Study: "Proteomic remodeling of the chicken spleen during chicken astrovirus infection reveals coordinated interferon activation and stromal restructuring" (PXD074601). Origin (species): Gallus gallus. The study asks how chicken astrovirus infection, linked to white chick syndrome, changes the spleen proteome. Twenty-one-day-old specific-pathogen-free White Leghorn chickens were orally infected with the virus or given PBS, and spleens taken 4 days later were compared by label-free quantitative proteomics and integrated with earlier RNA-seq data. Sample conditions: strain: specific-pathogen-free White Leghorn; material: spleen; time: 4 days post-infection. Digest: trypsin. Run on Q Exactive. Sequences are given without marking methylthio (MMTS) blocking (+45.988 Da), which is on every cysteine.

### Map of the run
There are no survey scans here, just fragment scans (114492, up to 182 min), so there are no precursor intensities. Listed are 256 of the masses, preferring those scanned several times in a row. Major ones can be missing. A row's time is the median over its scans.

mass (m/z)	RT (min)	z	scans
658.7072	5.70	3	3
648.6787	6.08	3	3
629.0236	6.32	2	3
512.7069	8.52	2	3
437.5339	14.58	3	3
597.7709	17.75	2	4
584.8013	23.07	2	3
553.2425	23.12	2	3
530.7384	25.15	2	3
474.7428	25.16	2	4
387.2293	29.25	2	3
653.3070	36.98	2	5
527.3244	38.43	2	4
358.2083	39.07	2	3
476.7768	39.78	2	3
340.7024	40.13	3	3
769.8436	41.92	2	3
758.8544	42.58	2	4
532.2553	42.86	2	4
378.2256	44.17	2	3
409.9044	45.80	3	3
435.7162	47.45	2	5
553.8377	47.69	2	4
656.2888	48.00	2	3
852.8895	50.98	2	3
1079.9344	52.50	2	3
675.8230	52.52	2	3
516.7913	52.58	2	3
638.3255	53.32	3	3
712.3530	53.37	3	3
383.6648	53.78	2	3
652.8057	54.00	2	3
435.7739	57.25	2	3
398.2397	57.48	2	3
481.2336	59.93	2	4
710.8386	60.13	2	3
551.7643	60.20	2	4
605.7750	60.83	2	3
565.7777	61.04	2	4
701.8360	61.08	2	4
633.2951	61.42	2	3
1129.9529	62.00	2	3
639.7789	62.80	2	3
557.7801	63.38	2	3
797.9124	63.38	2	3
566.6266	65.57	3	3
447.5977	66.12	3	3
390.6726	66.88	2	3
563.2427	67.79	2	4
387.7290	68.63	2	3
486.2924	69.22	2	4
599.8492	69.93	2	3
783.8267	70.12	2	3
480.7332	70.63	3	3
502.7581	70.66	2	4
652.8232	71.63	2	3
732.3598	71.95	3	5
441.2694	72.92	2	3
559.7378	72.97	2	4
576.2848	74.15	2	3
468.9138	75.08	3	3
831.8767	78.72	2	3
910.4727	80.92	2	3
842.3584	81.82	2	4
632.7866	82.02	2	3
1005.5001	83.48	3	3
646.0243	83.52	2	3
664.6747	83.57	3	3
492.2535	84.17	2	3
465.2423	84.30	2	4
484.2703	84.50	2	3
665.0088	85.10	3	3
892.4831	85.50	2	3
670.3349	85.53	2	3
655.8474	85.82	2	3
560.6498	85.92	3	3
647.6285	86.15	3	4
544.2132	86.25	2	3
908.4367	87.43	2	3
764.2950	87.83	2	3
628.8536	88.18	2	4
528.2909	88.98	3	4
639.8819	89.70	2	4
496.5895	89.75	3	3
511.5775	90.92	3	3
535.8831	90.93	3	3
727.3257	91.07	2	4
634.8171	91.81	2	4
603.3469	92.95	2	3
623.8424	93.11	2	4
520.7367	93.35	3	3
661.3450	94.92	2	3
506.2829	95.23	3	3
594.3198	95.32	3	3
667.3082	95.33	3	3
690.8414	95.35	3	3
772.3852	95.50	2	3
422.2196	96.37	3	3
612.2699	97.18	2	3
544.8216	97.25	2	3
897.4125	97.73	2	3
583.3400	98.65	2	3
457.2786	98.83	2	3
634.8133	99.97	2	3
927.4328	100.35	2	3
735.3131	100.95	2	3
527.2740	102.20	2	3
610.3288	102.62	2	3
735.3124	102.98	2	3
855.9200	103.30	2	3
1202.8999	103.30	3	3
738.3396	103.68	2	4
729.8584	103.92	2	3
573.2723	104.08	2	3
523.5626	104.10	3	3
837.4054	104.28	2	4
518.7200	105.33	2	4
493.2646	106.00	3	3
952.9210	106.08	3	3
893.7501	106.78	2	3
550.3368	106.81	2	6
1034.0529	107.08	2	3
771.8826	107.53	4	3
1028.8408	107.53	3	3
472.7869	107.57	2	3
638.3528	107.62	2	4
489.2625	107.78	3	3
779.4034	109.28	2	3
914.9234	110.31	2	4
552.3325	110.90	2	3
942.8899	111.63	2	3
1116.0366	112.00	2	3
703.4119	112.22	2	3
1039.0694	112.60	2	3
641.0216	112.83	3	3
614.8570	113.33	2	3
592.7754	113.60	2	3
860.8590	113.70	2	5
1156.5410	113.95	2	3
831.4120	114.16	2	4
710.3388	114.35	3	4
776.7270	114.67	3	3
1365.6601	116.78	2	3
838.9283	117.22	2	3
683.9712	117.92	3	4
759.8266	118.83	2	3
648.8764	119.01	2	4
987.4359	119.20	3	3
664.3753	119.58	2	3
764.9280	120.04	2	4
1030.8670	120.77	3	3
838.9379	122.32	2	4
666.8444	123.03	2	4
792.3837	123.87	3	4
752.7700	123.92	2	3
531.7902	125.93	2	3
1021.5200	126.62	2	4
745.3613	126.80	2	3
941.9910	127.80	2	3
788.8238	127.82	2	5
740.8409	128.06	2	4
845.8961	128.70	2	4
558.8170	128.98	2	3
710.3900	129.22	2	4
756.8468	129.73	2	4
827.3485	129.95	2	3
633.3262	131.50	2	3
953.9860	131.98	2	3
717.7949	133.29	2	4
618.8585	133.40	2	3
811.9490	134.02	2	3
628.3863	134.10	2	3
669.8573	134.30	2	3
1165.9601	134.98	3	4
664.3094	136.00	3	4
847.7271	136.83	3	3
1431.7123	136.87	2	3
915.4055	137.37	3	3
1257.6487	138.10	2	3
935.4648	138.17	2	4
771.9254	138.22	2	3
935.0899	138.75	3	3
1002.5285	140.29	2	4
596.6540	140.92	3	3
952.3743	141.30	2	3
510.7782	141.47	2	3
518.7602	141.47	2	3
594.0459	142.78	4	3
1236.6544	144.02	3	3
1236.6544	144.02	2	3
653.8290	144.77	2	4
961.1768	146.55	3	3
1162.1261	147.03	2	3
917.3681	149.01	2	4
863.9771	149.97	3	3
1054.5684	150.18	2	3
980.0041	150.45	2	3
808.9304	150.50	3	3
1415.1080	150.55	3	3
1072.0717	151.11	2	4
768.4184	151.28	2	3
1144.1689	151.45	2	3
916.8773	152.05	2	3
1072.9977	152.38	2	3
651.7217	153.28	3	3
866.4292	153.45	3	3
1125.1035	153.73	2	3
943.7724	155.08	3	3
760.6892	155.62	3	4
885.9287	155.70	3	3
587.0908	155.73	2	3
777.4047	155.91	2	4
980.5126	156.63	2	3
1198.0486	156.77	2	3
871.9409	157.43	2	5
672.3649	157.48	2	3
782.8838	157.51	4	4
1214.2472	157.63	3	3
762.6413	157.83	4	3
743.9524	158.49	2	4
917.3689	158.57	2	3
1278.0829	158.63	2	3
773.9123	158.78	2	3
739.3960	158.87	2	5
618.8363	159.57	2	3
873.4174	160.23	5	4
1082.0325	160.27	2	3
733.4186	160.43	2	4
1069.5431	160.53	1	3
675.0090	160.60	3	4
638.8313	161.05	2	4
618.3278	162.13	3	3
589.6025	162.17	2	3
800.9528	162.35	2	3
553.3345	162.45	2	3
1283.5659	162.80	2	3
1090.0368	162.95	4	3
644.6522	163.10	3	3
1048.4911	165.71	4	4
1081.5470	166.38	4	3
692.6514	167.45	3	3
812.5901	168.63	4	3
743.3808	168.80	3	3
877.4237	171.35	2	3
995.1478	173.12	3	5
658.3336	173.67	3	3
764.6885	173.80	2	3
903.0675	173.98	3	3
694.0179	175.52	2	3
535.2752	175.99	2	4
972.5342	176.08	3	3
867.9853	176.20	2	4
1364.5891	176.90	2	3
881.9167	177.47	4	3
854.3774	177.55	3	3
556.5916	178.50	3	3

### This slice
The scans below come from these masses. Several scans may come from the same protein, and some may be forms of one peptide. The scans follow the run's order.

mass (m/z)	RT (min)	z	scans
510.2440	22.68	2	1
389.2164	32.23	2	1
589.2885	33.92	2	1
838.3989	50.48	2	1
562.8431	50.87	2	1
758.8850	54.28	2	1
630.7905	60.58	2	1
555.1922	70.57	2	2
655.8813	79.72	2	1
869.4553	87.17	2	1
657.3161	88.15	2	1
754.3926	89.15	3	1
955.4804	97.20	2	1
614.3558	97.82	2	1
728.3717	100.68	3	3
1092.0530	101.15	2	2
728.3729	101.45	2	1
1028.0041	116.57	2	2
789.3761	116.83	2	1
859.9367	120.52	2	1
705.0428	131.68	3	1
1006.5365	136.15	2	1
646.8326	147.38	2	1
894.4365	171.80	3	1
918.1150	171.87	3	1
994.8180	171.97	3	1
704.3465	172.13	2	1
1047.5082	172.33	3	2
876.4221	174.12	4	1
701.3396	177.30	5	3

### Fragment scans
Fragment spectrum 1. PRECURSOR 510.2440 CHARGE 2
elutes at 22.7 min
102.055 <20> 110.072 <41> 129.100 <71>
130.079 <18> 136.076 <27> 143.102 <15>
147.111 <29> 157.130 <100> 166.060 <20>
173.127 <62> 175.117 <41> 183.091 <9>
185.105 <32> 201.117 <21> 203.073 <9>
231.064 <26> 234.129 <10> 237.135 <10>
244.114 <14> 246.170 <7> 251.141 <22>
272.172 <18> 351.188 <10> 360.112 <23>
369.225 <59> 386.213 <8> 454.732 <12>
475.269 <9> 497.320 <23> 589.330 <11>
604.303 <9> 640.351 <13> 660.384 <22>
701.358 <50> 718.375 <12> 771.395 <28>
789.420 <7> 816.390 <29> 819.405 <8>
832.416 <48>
First choice: DDEYKPPR
Conf.: 0.99
Close rivals: none found
Ion assignments: y1 at 175.12, y2 at 272.17, y3 at 369.23, y4 at 497.32, y5 at 660.38, y6 at 789.42, b2 at 231.06, y6-H2O^2 at 386.21, imm. E at 102.06, imm. Y at 136.08

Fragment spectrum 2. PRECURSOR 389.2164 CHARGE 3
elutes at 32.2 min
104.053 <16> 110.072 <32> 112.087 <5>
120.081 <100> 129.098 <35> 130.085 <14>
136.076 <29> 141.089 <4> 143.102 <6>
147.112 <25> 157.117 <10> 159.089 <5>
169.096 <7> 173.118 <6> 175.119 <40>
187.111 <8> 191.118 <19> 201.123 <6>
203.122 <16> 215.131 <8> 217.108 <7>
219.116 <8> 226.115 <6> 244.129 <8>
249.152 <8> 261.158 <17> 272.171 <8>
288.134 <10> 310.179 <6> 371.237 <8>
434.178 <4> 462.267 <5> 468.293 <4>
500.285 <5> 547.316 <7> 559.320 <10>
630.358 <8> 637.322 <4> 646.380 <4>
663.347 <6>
First choice: not identified

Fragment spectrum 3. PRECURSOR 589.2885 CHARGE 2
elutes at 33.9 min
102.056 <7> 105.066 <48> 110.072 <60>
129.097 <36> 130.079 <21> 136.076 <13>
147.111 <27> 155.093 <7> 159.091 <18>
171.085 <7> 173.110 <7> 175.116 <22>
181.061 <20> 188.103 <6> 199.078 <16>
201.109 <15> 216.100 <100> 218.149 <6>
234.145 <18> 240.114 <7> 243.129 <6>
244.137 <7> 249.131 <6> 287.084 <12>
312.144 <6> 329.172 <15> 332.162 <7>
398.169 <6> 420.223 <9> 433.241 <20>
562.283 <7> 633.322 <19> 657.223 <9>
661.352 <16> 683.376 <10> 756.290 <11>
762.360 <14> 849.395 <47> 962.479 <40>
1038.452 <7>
First choice: SQLSEAESQAK
Conf.: 0.99
Close rivals: none found
Ion assignments: y1 at 147.11, y2 at 218.15, y4 at 433.24, y5 at 562.28, y6 at 633.32, y7 at 762.36, y8 at 849.40, y9 at 962.48, b2 at 216.10, a2 at 188.10, imm. E at 102.06

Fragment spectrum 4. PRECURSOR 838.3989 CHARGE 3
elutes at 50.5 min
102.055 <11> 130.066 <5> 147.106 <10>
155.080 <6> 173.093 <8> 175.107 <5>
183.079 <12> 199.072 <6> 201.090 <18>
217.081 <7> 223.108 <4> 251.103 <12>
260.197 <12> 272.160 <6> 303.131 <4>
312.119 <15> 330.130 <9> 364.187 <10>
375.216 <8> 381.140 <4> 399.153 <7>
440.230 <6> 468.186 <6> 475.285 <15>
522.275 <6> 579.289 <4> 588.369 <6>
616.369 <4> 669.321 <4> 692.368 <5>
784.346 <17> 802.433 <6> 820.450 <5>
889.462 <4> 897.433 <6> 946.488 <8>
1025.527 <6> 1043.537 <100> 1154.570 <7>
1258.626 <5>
First choice: TYYYNTETKQSTWEKPDDLK selected as M+3
Conf.: 0.50
Close rivals: none found
Ion assignments: y2 at 260.20, imm. E at 102.06

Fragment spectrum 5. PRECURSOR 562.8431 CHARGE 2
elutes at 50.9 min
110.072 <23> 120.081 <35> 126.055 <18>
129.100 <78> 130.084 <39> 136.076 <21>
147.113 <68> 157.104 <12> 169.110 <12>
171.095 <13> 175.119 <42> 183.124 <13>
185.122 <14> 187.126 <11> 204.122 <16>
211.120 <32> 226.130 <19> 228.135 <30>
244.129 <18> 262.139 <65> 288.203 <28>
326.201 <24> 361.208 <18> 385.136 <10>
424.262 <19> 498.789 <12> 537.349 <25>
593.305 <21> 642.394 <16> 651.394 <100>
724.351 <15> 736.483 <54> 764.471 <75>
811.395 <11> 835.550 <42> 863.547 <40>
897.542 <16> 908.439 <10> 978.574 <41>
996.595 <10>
First choice: ARPVINIVDK
Conf.: 0.99
Close rivals: none found
Ion assignments: y1 at 147.11, y2 at 262.14, y3 at 361.21, y8 at 897.54, b4 at 424.26, b5 at 537.35, b6 at 651.39, b6^2 at 326.20, b7 at 764.47, b8 at 863.55, b9 at 978.57, y1-NH3 at 130.08, y2-H2O at 244.13, b2-NH3 at 211.12, a7 at 736.48, a8 at 835.55, IN internal at 228.14

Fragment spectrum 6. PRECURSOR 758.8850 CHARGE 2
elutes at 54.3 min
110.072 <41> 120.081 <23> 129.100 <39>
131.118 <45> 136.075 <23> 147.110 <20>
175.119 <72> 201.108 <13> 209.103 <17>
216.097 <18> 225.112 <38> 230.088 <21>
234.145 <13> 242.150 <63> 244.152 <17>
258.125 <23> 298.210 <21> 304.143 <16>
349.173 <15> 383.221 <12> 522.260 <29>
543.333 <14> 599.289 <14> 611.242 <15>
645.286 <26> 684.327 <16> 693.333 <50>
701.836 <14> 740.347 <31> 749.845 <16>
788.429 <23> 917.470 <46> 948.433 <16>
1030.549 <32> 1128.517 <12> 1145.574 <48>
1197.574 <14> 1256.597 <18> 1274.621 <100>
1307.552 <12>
First choice: LQEDIENLREEK selected as M+1
Conf.: 0.99
Close rivals: none found
Ion assignments: y6 at 788.43, y7 at 917.47, y8 at 1030.55, y9 at 1145.57, y10 at 1274.62, y11^2 at 701.84, b2 at 242.15, y10-H2O at 1256.60, y11-NH3^2 at 693.33

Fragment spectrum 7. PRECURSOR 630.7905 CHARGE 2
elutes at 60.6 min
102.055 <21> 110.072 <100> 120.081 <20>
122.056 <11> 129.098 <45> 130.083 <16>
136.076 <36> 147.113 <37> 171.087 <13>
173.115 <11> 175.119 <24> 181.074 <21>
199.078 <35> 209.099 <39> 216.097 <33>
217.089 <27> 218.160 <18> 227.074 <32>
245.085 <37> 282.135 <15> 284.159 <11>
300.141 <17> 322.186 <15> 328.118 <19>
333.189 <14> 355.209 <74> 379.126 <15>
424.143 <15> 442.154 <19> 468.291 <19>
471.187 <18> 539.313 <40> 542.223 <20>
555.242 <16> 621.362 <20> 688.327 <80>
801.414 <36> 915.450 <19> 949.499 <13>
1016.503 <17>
First choice: EDTNLCAIHAK
Conf.: 0.99
Close rivals: none found
Ion assignments: y1 at 147.11, y3 at 355.21, y4 at 468.29, y6 at 688.33, y7 at 801.41, y8 at 915.45, y9 at 1016.50, b3-H2O at 328.12, b4-H2O at 442.15, b5-H2O at 555.24, a1 at 102.06, TN internal at 216.10, AIH internal at 322.19, CAIH internal at 471.19, imm. H at 110.07

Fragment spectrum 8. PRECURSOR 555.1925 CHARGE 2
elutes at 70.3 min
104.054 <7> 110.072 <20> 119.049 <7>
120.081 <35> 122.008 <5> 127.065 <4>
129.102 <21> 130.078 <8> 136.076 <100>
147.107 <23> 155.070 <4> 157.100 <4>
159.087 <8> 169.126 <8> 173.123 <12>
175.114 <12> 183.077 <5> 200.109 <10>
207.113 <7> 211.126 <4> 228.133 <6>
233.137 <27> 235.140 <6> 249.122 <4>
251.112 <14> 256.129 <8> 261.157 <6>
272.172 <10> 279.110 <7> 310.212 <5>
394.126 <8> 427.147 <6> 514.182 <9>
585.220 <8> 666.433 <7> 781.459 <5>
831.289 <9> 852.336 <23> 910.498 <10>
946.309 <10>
First choice: YDDMASCMK
Conf.: 0.99
Close rivals: none found
Ion assignments: y3 at 427.15, y4 at 514.18, y5 at 585.22, y7 at 831.29, y8 at 946.31, b3 at 394.13, y1-H2O at 129.10, imm. M at 104.05, imm. Y at 136.08

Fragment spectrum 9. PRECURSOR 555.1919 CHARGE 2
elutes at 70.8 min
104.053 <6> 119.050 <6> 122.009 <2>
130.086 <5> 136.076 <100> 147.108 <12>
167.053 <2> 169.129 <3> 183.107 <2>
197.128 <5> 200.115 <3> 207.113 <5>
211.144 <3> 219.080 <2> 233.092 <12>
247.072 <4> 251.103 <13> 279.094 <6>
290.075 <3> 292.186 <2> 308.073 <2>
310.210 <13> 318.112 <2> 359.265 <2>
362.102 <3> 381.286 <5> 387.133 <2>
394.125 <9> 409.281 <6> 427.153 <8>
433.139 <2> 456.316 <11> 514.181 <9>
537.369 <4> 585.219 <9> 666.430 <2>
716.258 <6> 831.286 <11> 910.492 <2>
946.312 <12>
The same precursor as scan 8. The peaks in common include that scan's b3, y3, y4, y5, y7 and y8.
First choice: YDDMASCMK
Conf.: 0.99
Close rivals: none found
Ion assignments: y3 at 427.15, y4 at 514.18, y5 at 585.22, y6 at 716.26, y7 at 831.29, y8 at 946.31, b2 at 279.09, b3 at 394.13, y1-NH3 at 130.09, a2 at 251.10, DM-CO internal at 219.08, DM internal at 247.07, ASC internal at 308.07, DMA internal at 318.11, DDM internal at 362.10, DDMA internal at 433.14, imm. M at 104.05, imm. Y at 136.08

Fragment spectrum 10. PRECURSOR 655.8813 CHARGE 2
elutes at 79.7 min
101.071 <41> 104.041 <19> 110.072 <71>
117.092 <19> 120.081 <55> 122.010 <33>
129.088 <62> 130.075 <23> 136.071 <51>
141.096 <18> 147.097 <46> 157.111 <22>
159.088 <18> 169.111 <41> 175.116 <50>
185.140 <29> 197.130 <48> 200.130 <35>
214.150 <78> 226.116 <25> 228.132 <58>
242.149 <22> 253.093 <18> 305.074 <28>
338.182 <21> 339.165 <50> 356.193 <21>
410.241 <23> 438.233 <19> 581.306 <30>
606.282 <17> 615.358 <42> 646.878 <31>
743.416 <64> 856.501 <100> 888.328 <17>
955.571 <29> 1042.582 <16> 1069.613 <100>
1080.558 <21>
First choice: QINVLQAQLQR
Conf.: 0.99
Close rivals: none found
Ion assignments: y1 at 175.12, y5 at 615.36, y6 at 743.42, y7 at 856.50, y8 at 955.57, y9 at 1069.61, b2 at 242.15, b3 at 356.19, b3-H2O at 338.18, b3-NH3 at 339.17, b4-NH3 at 438.23, a1 at 101.07, precursor-H2O^2 at 646.88

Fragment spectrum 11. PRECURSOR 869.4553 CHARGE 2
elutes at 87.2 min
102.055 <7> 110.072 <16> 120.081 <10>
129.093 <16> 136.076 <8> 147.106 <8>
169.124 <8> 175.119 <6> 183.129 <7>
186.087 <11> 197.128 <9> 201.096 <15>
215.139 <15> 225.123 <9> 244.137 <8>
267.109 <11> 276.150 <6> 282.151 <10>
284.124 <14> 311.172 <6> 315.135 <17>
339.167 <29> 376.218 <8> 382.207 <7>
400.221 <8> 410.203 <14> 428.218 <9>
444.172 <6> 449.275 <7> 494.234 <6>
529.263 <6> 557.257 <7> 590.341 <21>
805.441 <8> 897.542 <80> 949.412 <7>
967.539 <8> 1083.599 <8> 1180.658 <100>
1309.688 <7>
First choice: ELGGAEPGEPPITLATGK selected as M+1
Conf.: 0.90
Close rivals: none found
Ion assignments: y4 at 376.22, y6 at 590.34, y9 at 897.54, y9^2 at 449.28, y11 at 1083.60, y12 at 1180.66, y13 at 1309.69, b5 at 428.22, b6 at 557.26, b2-H2O at 225.12, b4-H2O at 339.17, b5-H2O at 410.20, a1 at 102.06, a2 at 215.14, a5 at 400.22, a6 at 529.26, GGA internal at 186.09, EPG internal at 284.12

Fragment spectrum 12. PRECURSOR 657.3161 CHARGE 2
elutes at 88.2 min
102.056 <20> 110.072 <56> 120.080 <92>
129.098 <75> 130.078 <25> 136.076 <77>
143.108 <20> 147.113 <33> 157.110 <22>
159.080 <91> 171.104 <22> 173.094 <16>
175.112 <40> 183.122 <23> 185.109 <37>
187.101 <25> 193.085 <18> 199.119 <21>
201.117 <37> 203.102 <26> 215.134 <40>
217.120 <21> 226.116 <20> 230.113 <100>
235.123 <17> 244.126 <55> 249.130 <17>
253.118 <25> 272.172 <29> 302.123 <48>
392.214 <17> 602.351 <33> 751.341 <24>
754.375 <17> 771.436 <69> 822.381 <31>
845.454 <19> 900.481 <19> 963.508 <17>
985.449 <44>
First choice: TGAVYACPLSASK
Conf.: 0.99
Close rivals: none found
Ion assignments: y1 at 147.11, y4 at 392.21, y6 at 602.35, y7 at 751.34, y8 at 822.38, y9 at 985.45, b3 at 230.11, y2-NH3 at 217.12, imm. Y at 136.08

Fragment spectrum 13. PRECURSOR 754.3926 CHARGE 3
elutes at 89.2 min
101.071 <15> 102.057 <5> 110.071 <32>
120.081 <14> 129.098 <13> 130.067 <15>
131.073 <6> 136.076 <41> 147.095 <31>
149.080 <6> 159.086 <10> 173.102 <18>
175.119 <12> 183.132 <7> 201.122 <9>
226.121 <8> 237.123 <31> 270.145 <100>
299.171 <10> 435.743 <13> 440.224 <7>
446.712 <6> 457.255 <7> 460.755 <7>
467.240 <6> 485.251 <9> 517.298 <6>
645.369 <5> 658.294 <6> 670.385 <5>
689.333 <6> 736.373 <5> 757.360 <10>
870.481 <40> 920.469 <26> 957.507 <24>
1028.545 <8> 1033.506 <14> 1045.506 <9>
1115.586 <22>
First choice: YQHTGAVYLLSASPQQTLQR
Conf.: 0.90
Close rivals: none found
Ion assignments: y1 at 175.12, y5 at 645.37, y7 at 870.48, y7^2 at 435.74, y8 at 957.51, y9 at 1028.55, y10 at 1115.59, b6 at 658.29, b7 at 757.36, b9 at 1033.51, b14-NH3^2 at 736.37, imm. Q at 101.07, imm. H at 110.07, imm. Y at 136.08

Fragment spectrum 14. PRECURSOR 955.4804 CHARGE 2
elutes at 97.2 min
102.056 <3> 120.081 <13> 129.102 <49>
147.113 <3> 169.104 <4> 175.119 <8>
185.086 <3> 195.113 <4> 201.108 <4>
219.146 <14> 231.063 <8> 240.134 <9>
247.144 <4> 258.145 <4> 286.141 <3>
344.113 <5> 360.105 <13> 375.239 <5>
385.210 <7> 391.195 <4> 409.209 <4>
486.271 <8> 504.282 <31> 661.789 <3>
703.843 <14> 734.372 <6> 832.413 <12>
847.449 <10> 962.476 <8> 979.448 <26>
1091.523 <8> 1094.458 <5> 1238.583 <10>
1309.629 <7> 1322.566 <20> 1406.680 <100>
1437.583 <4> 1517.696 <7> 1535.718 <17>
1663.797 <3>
First choice: FVKEPAFEDITLESER
Conf.: 0.99
Close rivals: none found
Ion assignments: y1 at 175.12, y3 at 391.20, y6 at 734.37, y7 at 847.45, y8 at 962.48, y9 at 1091.52, y10 at 1238.58, y11 at 1309.63, y12 at 1406.68, y12^2 at 703.84, y13 at 1535.72, y14^2 at 832.41, b2 at 247.14, b3 at 375.24, b4 at 504.28, b4-H2O at 486.27, a2 at 219.15, KE-H2O internal at 240.13, KE internal at 258.15, imm. E at 102.06, imm. F at 120.08

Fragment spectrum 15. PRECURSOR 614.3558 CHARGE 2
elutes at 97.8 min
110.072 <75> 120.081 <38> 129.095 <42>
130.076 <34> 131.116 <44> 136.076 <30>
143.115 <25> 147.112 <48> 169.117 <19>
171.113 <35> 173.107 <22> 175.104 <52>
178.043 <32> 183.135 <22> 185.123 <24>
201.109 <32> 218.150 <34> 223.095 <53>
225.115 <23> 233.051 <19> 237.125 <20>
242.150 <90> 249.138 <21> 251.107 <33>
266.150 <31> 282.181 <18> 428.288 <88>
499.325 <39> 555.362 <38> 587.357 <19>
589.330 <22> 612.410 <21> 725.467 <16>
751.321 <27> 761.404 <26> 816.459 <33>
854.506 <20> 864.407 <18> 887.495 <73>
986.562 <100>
First choice: LQVANLETALR
Conf.: 0.90
Close rivals: none found
Ion assignments: y5 at 589.33, y7 at 816.46, y8 at 887.50, y9 at 986.56, b2 at 242.15

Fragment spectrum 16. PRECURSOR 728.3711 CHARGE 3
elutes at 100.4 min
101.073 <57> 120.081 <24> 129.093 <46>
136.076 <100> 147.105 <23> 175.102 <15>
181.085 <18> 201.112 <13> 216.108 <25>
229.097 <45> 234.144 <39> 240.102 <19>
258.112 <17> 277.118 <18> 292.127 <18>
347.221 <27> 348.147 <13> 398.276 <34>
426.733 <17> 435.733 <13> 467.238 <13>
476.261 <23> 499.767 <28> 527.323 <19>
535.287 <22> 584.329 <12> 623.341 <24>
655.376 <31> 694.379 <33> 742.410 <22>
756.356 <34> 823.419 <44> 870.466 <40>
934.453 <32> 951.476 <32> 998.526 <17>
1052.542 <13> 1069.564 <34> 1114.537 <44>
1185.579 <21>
First choice: KGIVEQSQQAYQEAFEISK
Conf.: 0.99
Close rivals: none found
Ion assignments: y2 at 234.14, y5 at 623.34, y6 at 694.38, y7 at 823.42, y8 at 951.48, y9 at 1114.54, y10 at 1185.58, b4 at 398.28, b5 at 527.32, b6 at 655.38, b7 at 742.41, b8 at 870.47, b8^2 at 435.73, b9 at 998.53, b9^2 at 499.77, b10 at 1069.56, b10^2 at 535.29, y8-NH3 at 934.45, y8-H2O^2 at 467.24, y13-NH3^2 at 756.36, b8-H2O^2 at 426.73, b10-NH3 at 1052.54, FE internal at 277.12, YQ internal at 292.13, imm. F at 120.08, imm. Y at 136.08

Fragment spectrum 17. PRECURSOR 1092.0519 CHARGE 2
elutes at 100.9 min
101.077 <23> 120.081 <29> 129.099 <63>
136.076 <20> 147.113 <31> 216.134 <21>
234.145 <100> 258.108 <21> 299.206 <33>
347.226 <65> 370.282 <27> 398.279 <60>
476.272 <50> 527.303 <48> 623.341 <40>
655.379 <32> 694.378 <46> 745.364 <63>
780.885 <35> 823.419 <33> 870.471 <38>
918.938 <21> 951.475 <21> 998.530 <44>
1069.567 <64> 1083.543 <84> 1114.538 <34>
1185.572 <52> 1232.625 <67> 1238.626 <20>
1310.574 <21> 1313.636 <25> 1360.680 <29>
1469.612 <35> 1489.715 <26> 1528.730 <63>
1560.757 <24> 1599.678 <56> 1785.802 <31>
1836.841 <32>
The same neutral mass as scan 16, in a different charge state and at about the same time. Recurring here: that scan's b10, y2, y5, y6, y7, y8, y9 and y10.
First choice: KGIVEQSQQAYQEAFEISK
Conf.: 0.99
Close rivals: none found
Ion assignments: y1 at 147.11, y2 at 234.15, y3 at 347.23, y4 at 476.27, y5 at 623.34, y6 at 694.38, y7 at 823.42, y8 at 951.48, y9 at 1114.54, y10 at 1185.57, y11 at 1313.64, y13 at 1528.73, y15 at 1785.80, b3 at 299.21, b4 at 398.28, b6 at 655.38, b8 at 870.47, b9 at 998.53, b10 at 1069.57, b11 at 1232.63, b12 at 1360.68, b13 at 1489.72, b13^2 at 745.36, b14 at 1560.76, b14^2 at 780.89, b16 at 1836.84, b16^2 at 918.94, y2-H2O at 216.13, a4 at 370.28, precursor-NH3^2 at 1083.54, EQ internal at 258.11, imm. F at 120.08, imm. Y at 136.08

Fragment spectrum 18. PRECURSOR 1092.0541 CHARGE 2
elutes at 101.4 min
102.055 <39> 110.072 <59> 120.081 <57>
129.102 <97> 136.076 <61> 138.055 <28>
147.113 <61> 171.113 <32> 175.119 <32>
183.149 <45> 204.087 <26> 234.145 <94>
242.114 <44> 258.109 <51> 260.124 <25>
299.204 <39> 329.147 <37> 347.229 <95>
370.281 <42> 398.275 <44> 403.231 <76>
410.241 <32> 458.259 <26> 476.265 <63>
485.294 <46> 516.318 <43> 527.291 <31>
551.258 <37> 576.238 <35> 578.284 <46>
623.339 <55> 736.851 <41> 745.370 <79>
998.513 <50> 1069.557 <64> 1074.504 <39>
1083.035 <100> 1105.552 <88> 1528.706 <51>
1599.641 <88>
The same neutral mass as scan 16, in a different charge state. Recurring here: scan 16's b4, b9, b10, y2 and y5.
First choice: KGIVEQSQQAYQEAFEISK
Conf.: 0.99
Close rivals: none found
Ion assignments: y1 at 147.11, y2 at 234.15, y3 at 347.23, y4 at 476.27, y5 at 623.34, y13 at 1528.71, b3 at 299.20, b4 at 398.28, b9 at 998.51, b10 at 1069.56, b13^2 at 745.37, y1-H2O at 129.10, y4-H2O at 458.26, b13-NH3^2 at 736.85, a4 at 370.28, precursor-H2O^2 at 1083.04, GI internal at 171.11, EQ internal at 258.11, QEA internal at 329.15, imm. E at 102.06, imm. F at 120.08, imm. Y at 136.08

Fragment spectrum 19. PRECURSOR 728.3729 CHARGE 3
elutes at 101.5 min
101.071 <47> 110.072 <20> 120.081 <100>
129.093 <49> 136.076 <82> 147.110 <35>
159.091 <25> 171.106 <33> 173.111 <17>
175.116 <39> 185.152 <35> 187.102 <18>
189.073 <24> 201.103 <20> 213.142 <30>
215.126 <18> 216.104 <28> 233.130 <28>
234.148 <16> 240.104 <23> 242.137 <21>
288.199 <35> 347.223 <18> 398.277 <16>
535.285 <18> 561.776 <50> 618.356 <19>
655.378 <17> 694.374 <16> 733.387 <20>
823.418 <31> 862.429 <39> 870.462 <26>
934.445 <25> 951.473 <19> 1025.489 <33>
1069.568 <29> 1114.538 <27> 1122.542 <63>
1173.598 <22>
The same neutral mass as scan 18, at another charge and at about the same time. Shared peaks include that scan's b4, b10, y1, y2 and y3.
First choice: KGIVEQSQQAYQEAFEISK
Conf.: 0.99
Close rivals: none found
Ion assignments: y1 at 147.11, y2 at 234.15, y3 at 347.22, y6 at 694.37, y7 at 823.42, y8 at 951.47, y9 at 1114.54, b4 at 398.28, b6 at 655.38, b8 at 870.46, b10 at 1069.57, b10^2 at 535.29, y8-NH3 at 934.45, imm. Q at 101.07, imm. F at 120.08, imm. Y at 136.08

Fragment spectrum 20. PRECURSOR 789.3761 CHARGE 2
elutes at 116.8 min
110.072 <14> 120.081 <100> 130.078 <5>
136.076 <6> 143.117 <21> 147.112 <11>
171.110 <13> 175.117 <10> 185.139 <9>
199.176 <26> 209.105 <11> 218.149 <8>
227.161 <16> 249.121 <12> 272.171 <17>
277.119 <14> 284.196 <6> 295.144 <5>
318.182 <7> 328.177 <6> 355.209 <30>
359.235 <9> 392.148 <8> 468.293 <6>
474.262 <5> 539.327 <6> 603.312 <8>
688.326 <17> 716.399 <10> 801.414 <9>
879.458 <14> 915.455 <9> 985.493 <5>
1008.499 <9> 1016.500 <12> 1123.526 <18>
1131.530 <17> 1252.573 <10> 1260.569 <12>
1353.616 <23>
Compared with scan 7, this peptide measures about 317.17 Da heavier. The peaks in common include scan 7's y1, y3, y4, y6, y7, y8 and y9.
First choice: GLFEDTNLCAIHAK
Conf.: 0.99
Close rivals: none found
Ion assignments: y1 at 147.11, y2 at 218.15, y3 at 355.21, y4 at 468.29, y5 at 539.33, y6 at 688.33, y7 at 801.41, y8 at 915.46, y9 at 1016.50, y10 at 1131.53, y11 at 1260.57, b2 at 171.11, b3 at 318.18, a2 at 143.12, HA internal at 209.11, FE-CO internal at 249.12, FE internal at 277.12, FED internal at 392.15, imm. H at 110.07, imm. F at 120.08

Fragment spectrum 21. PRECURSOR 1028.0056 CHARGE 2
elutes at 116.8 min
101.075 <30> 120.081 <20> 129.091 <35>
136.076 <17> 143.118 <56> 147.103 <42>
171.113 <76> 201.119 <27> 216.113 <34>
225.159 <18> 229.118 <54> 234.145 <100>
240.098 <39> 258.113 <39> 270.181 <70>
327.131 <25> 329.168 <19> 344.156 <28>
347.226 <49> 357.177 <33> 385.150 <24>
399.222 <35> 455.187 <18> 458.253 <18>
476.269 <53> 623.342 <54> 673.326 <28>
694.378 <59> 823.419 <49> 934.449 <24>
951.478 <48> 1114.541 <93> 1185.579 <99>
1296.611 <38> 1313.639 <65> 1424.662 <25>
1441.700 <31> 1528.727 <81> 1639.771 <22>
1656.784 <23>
Against scan 17, the neutral mass is about 128.09 Da lighter. Recurring here: scan 17's y5, y6, y7, y8, y9, y10, y11 and y13. Shifted by that mass: that scan's b3 to 171.11 (b2 here), b4 to 270.18 (b3 here).
First choice: GIVEQSQQAYQEAFEISK
Conf.: 0.99
Close rivals: none found
Ion assignments: y2 at 234.15, y3 at 347.23, y4 at 476.27, y5 at 623.34, y6 at 694.38, y7 at 823.42, y8 at 951.48, y9 at 1114.54, y10 at 1185.58, y11 at 1313.64, y12 at 1441.70, y13 at 1528.73, y14 at 1656.78, b2 at 171.11, b3 at 270.18, b4 at 399.22, y8-NH3 at 934.45, y11-NH3 at 1296.61, y12-NH3 at 1424.66, y14-NH3 at 1639.77, a2 at 143.12, VE internal at 229.12, QSQ internal at 344.16, VEQ internal at 357.18, imm. F at 120.08, imm. Y at 136.08

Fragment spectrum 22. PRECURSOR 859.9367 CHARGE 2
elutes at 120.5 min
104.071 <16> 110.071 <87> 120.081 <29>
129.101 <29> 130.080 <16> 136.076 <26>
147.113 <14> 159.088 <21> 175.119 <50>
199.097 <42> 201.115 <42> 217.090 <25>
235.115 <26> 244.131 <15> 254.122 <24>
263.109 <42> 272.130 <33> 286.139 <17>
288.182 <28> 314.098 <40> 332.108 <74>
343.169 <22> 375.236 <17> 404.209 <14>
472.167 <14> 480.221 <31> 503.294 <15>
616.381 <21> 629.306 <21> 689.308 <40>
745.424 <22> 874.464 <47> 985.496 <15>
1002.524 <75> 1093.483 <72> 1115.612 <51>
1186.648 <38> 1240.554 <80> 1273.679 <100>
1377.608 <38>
First choice: DTDISALQEELQTVR selected as M+1
Conf.: 0.99
Close rivals: none found
Ion assignments: y1 at 175.12, y3 at 375.24, y4 at 503.29, y5 at 616.38, y6 at 745.42, y7 at 874.46, y8 at 1002.52, y9 at 1115.61, y10 at 1186.65, y11 at 1273.68, b3 at 332.11, y8-NH3 at 985.50, b3-H2O at 314.10

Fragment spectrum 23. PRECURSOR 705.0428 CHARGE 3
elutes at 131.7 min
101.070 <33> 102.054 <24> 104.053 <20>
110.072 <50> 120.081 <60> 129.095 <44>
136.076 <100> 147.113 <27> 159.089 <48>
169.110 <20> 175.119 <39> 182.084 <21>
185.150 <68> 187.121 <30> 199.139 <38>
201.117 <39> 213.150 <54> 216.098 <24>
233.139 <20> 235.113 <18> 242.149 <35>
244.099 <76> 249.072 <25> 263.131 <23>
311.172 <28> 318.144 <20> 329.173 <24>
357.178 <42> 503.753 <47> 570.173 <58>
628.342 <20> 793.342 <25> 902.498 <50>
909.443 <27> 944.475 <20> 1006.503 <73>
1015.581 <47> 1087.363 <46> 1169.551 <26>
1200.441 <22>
First choice: NELVSAQNEILSLQQVAEK
Conf.: 0.60
Close rivals: none found
Ion assignments: y1 at 147.11, y8 at 902.50, y9 at 1015.58, b3 at 357.18, a2 at 216.10, imm. Q at 101.07, imm. E at 102.05

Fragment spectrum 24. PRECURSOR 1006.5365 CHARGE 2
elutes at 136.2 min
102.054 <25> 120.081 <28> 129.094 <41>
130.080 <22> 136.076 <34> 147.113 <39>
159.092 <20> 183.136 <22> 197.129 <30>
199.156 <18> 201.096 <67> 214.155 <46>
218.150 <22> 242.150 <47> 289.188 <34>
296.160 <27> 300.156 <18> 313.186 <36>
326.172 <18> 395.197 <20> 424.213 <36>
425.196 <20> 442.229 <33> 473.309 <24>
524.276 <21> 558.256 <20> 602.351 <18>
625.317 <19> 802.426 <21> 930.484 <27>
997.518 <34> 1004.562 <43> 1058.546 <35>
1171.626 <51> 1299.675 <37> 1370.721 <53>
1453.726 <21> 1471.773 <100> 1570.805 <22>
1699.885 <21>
First choice: QLAEVTAQLQQAEEALAAK
Conf.: 0.99
Close rivals: none found
Ion assignments: y1 at 147.11, y2 at 218.15, y3 at 289.19, y5 at 473.31, y6 at 602.35, y8 at 802.43, y9 at 930.48, y10 at 1058.55, y11 at 1171.63, y12 at 1299.68, y13 at 1370.72, y14 at 1471.77, y16 at 1699.89, b2 at 242.15, b3 at 313.19, b4 at 442.23, b3-NH3 at 296.16, b4-H2O at 424.21, b4-NH3 at 425.20, b5-NH3 at 524.28, b6-NH3 at 625.32, a2 at 214.16, precursor-H2O^2 at 997.52, AEV internal at 300.16, imm. E at 102.05

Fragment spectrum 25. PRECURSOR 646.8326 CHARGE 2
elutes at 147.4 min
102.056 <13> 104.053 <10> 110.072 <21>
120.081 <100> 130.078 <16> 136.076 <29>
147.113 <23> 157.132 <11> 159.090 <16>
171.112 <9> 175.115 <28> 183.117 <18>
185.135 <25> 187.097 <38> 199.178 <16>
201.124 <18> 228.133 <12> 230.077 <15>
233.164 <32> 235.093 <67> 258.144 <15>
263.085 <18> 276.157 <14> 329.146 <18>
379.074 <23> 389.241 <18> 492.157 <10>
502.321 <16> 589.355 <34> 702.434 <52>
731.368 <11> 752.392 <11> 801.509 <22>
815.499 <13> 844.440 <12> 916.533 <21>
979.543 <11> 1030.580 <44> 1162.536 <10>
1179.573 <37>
First choice: ICNDVLSLLEK
Conf.: 0.99
Close rivals: none found
Ion assignments: y1 at 147.11, y2 at 276.16, y3 at 389.24, y4 at 502.32, y5 at 589.36, y6 at 702.43, y7 at 801.51, y8 at 916.53, y9 at 1030.58, y10 at 1179.57, b2 at 263.09, b4 at 492.16, y2-H2O at 258.14, y10-NH3 at 1162.54, a2 at 235.09, LS internal at 201.12, ND internal at 230.08, NDV internal at 329.15, CND internal at 379.07, imm. E at 102.06

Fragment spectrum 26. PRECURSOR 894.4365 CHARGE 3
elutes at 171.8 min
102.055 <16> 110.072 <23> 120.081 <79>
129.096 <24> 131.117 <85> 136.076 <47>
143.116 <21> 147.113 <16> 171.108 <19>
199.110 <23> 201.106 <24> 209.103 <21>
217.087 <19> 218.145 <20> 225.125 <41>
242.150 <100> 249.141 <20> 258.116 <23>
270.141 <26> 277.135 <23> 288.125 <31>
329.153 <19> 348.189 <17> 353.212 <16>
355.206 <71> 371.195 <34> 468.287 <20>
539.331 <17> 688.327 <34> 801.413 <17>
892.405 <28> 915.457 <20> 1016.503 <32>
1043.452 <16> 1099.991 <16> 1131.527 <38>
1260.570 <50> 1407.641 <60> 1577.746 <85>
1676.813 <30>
Relative to scan 20, the neutral mass is about 1103.55 Da heavier. Shared peaks include scan 20's y3, y5, y6, y7, y8, y9, y10 and y11.
First choice: LQEASEAYLVGLFEDTNLCAIHAK
Conf.: 0.99
Close rivals: none found
Ion assignments: y1 at 147.11, y3 at 355.21, y5 at 539.33, y6 at 688.33, y7 at 801.41, y8 at 915.46, y9 at 1016.50, y10 at 1131.53, y11 at 1260.57, y12 at 1407.64, y14 at 1577.75, y15 at 1676.81, b2 at 242.15, b3 at 371.20, b8 at 892.41, b2-NH3 at 225.13, HA internal at 209.10, AYL internal at 348.19, imm. E at 102.06, imm. H at 110.07, imm. F at 120.08, imm. Y at 136.08

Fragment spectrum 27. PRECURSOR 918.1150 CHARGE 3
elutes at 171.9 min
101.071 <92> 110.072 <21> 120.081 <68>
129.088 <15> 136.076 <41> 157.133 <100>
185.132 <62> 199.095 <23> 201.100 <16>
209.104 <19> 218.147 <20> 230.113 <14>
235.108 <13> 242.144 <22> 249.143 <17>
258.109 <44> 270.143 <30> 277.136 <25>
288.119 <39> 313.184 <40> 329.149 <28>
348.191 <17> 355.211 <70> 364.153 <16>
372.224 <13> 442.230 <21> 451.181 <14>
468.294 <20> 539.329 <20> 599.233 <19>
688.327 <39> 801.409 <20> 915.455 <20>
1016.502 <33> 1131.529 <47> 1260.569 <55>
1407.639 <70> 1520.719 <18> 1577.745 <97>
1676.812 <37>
Against scan 26, this peptide measures about 71.04 Da heavier. The peaks in common include scan 26's y7, y8, y9, y10, y11, y12, y14 and y15. Moved by the same mass: that scan's b2 to 313.18 (b3 here), b3 to 442.23 (b4 here), y1 to 218.15 (y2 here).
First choice: ALQEASEAYLVGLFEDTNLCAIHAK
Conf.: 0.99
Close rivals: none found
Ion assignments: y2 at 218.15, y3 at 355.21, y4 at 468.29, y5 at 539.33, y6 at 688.33, y7 at 801.41, y8 at 915.46, y9 at 1016.50, y10 at 1131.53, y11 at 1260.57, y12 at 1407.64, y13 at 1520.72, y14 at 1577.75, y15 at 1676.81, b3 at 313.18, b4 at 442.23, a2 at 157.13, HA internal at 209.10, QE-CO internal at 230.11, AY internal at 235.11, QE internal at 258.11, EAS internal at 288.12, AYL internal at 348.19, EAY internal at 364.15, SEAY internal at 451.18, imm. Q at 101.07, imm. H at 110.07, imm. F at 120.08, imm. Y at 136.08

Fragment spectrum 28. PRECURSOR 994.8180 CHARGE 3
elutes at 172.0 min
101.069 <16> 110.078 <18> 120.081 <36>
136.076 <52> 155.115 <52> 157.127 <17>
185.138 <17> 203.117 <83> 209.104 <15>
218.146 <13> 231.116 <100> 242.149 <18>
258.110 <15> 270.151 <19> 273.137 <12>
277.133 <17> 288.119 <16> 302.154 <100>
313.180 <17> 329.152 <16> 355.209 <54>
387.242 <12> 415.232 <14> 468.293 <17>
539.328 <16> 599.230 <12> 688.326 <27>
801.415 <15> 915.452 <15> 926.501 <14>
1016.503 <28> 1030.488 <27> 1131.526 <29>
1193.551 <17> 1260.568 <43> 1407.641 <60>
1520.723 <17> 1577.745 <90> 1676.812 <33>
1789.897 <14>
Against scan 27, the neutral mass is about 230.11 Da heavier. The peaks in common include that scan's y8, y9, y10, y11, y12, y13, y14 and y15.
First choice: VMALQEASEAYLVGLFEDTNLCAIHAK
Conf.: 0.99
Close rivals: none found
Ion assignments: y3 at 355.21, y4 at 468.29, y5 at 539.33, y6 at 688.33, y7 at 801.42, y8 at 915.45, y9 at 1016.50, y10 at 1131.53, y11 at 1260.57, y12 at 1407.64, y13 at 1520.72, y14 at 1577.75, y15 at 1676.81, y16 at 1789.90, b2 at 231.12, b3 at 302.15, b4 at 415.23, b10 at 1030.49, b11 at 1193.55, a4 at 387.24, HA internal at 209.10, LQ internal at 242.15, QE internal at 258.11, EAS internal at 288.12, imm. F at 120.08, imm. Y at 136.08

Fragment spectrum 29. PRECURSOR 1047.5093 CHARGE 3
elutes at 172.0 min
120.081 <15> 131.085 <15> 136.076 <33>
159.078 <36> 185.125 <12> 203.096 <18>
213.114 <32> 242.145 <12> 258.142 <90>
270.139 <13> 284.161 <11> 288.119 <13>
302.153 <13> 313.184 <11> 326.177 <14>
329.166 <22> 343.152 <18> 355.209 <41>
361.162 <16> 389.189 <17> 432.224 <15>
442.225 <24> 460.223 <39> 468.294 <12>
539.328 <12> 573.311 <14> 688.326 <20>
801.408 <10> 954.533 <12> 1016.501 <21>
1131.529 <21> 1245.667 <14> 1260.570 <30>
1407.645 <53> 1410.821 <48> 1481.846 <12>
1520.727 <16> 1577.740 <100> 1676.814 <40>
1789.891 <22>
Relative to scan 28, the neutral mass is about 158.07 Da heavier. The peaks in common include that scan's y9, y10, y11, y12, y13, y14, y15 and y16. Moved by the same mass: that scan's b2 to 389.19 (b4 here), b3 to 460.22 (b5 here), b4 to 573.31 (b6 here).
First choice: SAVMALQEASEAYLVGLFEDTNLCAIHAK
Conf.: 0.99
Close rivals: none found
Ion assignments: y3 at 355.21, y4 at 468.29, y5 at 539.33, y6 at 688.33, y7 at 801.41, y9 at 1016.50, y10 at 1131.53, y11 at 1260.57, y12 at 1407.65, y13 at 1520.73, y14 at 1577.74, y15 at 1676.81, y16 at 1789.89, b2 at 159.08, b3 at 258.14, b4 at 389.19, b5 at 460.22, b6 at 573.31, EAS internal at 288.12, AVM internal at 302.15, ALQ internal at 313.18, imm. F at 120.08, imm. Y at 136.08

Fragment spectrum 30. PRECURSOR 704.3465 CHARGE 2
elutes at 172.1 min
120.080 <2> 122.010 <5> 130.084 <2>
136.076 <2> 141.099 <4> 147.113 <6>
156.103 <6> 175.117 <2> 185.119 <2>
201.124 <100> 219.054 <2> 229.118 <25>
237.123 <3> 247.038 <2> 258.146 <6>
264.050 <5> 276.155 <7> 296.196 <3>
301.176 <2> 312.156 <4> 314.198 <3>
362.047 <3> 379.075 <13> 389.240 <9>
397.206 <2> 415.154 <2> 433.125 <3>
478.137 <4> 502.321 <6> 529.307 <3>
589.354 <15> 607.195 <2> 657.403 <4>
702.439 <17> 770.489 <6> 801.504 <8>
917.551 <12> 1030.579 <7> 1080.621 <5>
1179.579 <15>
Against scan 25, this peptide measures about 115.03 Da heavier. Shared peaks include that scan's y2, y3, y4, y5, y6, y7, y9 and y10. Shifted by that mass: that scan's b4 to 607.20 (b5 here).
First choice: DICNDVLSLLEK
Conf.: 0.99
Close rivals: none found
Ion assignments: y1 at 147.11, y2 at 276.16, y3 at 389.24, y4 at 502.32, y5 at 589.35, y6 at 702.44, y7 at 801.50, y9 at 1030.58, y10 at 1179.58, b2 at 229.12, b5 at 607.20, y1-NH3 at 130.08, y2-H2O at 258.15, a2 at 201.12, CND internal at 379.08

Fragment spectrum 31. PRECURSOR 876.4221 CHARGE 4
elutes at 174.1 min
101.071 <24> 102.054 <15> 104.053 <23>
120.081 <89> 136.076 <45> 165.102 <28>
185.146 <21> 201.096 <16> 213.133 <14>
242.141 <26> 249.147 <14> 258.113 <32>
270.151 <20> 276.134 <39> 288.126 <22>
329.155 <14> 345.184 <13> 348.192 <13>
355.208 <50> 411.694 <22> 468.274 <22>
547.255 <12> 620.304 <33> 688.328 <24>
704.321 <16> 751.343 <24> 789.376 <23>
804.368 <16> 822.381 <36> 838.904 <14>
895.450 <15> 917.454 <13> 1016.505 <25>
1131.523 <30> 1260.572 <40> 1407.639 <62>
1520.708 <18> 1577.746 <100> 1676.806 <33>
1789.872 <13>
Against scan 29, this peptide measures about 362.15 Da heavier. Recurring here: scan 29's y9, y10, y11, y12, y13, y14, y15 and y16. Shifted by that mass: scan 29's b3 to 620.30 (b6 here), b4 to 751.34 (b7 here), b5 to 822.38 (b8 here).
First choice: FQSSAVMALQEASEAYLVGLFEDTNLCAIHAK
Conf.: 0.90
Close rivals: none found
Ion assignments: y3 at 355.21, y6 at 688.33, y9 at 1016.51, y10 at 1131.52, y11 at 1260.57, y12 at 1407.64, y12^2 at 704.32, y13 at 1520.71, y14 at 1577.75, y14^2 at 789.38, y15 at 1676.81, y15^2 at 838.90, y16 at 1789.87, y16^2 at 895.45, b2 at 276.13, b6 at 620.30, b7 at 751.34, b8 at 822.38, b8-H2O at 804.37, b9-H2O at 917.45, AYL internal at 348.19, imm. Q at 101.07, imm. E at 102.05, imm. M at 104.05, imm. F at 120.08, imm. Y at 136.08

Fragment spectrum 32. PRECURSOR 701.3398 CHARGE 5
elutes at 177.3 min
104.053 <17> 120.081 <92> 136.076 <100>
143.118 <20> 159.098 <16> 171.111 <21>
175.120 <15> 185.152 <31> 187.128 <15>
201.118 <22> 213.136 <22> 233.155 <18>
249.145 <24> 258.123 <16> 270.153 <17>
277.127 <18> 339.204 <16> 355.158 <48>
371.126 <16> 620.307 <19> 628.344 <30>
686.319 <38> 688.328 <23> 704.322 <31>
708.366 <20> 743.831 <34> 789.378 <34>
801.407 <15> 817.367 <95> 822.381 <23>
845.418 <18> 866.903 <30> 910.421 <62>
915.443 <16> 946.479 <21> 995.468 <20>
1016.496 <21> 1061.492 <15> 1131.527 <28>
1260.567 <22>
Same neutral mass as scan 31, in a different charge state, but 3 min later. The peaks in common include scan 31's b6, b8, y6, y9, y10, y11, y12^2 and y14^2.
First choice: FQSSAVMALQEASEAYLVGLFEDTNLCAIHAK
Conf.: 0.90
Close rivals: none found
Ion assignments: y6 at 688.33, y7 at 801.41, y8 at 915.44, y9 at 1016.50, y10 at 1131.53, y11 at 1260.57, y12^2 at 704.32, y14^2 at 789.38, b6 at 620.31, b8 at 822.38, b2-H2O at 258.12, imm. M at 104.05, imm. F at 120.08, imm. Y at 136.08

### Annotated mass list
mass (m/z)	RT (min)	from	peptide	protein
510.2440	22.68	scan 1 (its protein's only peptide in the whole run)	DDEYKPPR	SLC30A7 (rests on one peptide)
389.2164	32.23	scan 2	unknown	-
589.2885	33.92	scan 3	SQLSEAESQAK	SLMAP
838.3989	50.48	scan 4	TYYYNTETKQSTWEKPDDLK selected as M+3 (only a guess)	Pre-mRNA-processing factor 40 homolog A (Q90YB6), if the peptide is right
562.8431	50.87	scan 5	ARPVINIVDK	ITGA3
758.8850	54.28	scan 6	LQEDIENLREEK selected as M+1	SLMAP
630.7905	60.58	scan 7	EDTNLCAIHAK	H3-I (or a close relative)
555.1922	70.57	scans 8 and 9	YDDMASCMK	YWHAZ
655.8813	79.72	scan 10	QINVLQAQLQR	SLMAP
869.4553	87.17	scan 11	ELGGAEPGEPPITLATGK selected as M+1	ITGA3
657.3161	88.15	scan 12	TGAVYACPLSASK	ITGA3
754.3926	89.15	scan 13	YQHTGAVYLLSASPQQTLQR	ITGA3
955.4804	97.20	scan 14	FVKEPAFEDITLESER	Pre-mRNA-processing factor 40 homolog A (Q90YB6)
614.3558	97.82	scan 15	LQVANLETALR	IKBKG
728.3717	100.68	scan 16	KGIVEQSQQAYQEAFEISK	YWHAZ
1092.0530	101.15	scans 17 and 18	KGIVEQSQQAYQEAFEISK	YWHAZ
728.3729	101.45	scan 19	KGIVEQSQQAYQEAFEISK	YWHAZ
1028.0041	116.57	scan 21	GIVEQSQQAYQEAFEISK	YWHAZ
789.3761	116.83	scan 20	GLFEDTNLCAIHAK	H3-I (or a close relative)
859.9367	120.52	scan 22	DTDISALQEELQTVR selected as M+1	SLMAP
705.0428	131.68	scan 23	NELVSAQNEILSLQQVAEK (uncertain)	SLMAP, if the peptide is right
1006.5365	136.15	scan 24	QLAEVTAQLQQAEEALAAK	IKBKG
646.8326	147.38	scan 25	ICNDVLSLLEK	YWHAZ
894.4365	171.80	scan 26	LQEASEAYLVGLFEDTNLCAIHAK	H3-I (or a close relative)
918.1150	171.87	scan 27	ALQEASEAYLVGLFEDTNLCAIHAK	H3-I (or a close relative)
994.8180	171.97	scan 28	VMALQEASEAYLVGLFEDTNLCAIHAK	H3-I
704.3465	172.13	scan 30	DICNDVLSLLEK	YWHAZ
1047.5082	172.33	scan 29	SAVMALQEASEAYLVGLFEDTNLCAIHAK	H3-I
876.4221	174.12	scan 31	FQSSAVMALQEASEAYLVGLFEDTNLCAIHAK	H3-I
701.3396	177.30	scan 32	FQSSAVMALQEASEAYLVGLFEDTNLCAIHAK	H3-I

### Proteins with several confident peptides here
- Scans 3, 6, 10 and 22: 4 peptides of Sarcolemmal membrane-associated protein (SLMAP, A0A8V1A9Q2). These scans cover residues 543-565, 598-612 and 737-747 of its 824 residues. Scan 23 may belong here too.
- Scans 5, 11, 12 and 13: 4 peptides of Integrin subunit alpha 3 (ITGA3, A0A8V1A4I5). These scans cover residues 74-86, 261-280, 447-456 and 860-877 of its 1047 residues.
- Scans 7, 20, 26, 27, 28, 29, 31 and 32: 7 peptides of Histone H3.2 (H3-I, P84229). These scans cover residues 85-116 of its 136 residues. 4 of the peptides could also come from a close relative.
- Scans 8, 9, 16, 17, 18, 19, 21, 25 and 30: 5 peptides of 14-3-3 protein zeta (YWHAZ, Q5ZKC9). These scans cover residues 19-27, 92-103 and 139-157 of its 245 residues.
- Scans 15 and 24: 2 peptides of NF-kappa-B essential modulator (IKBKG, A0A8V0WZH6). These scans cover residues 415-425 and 472-490 of its 604 residues.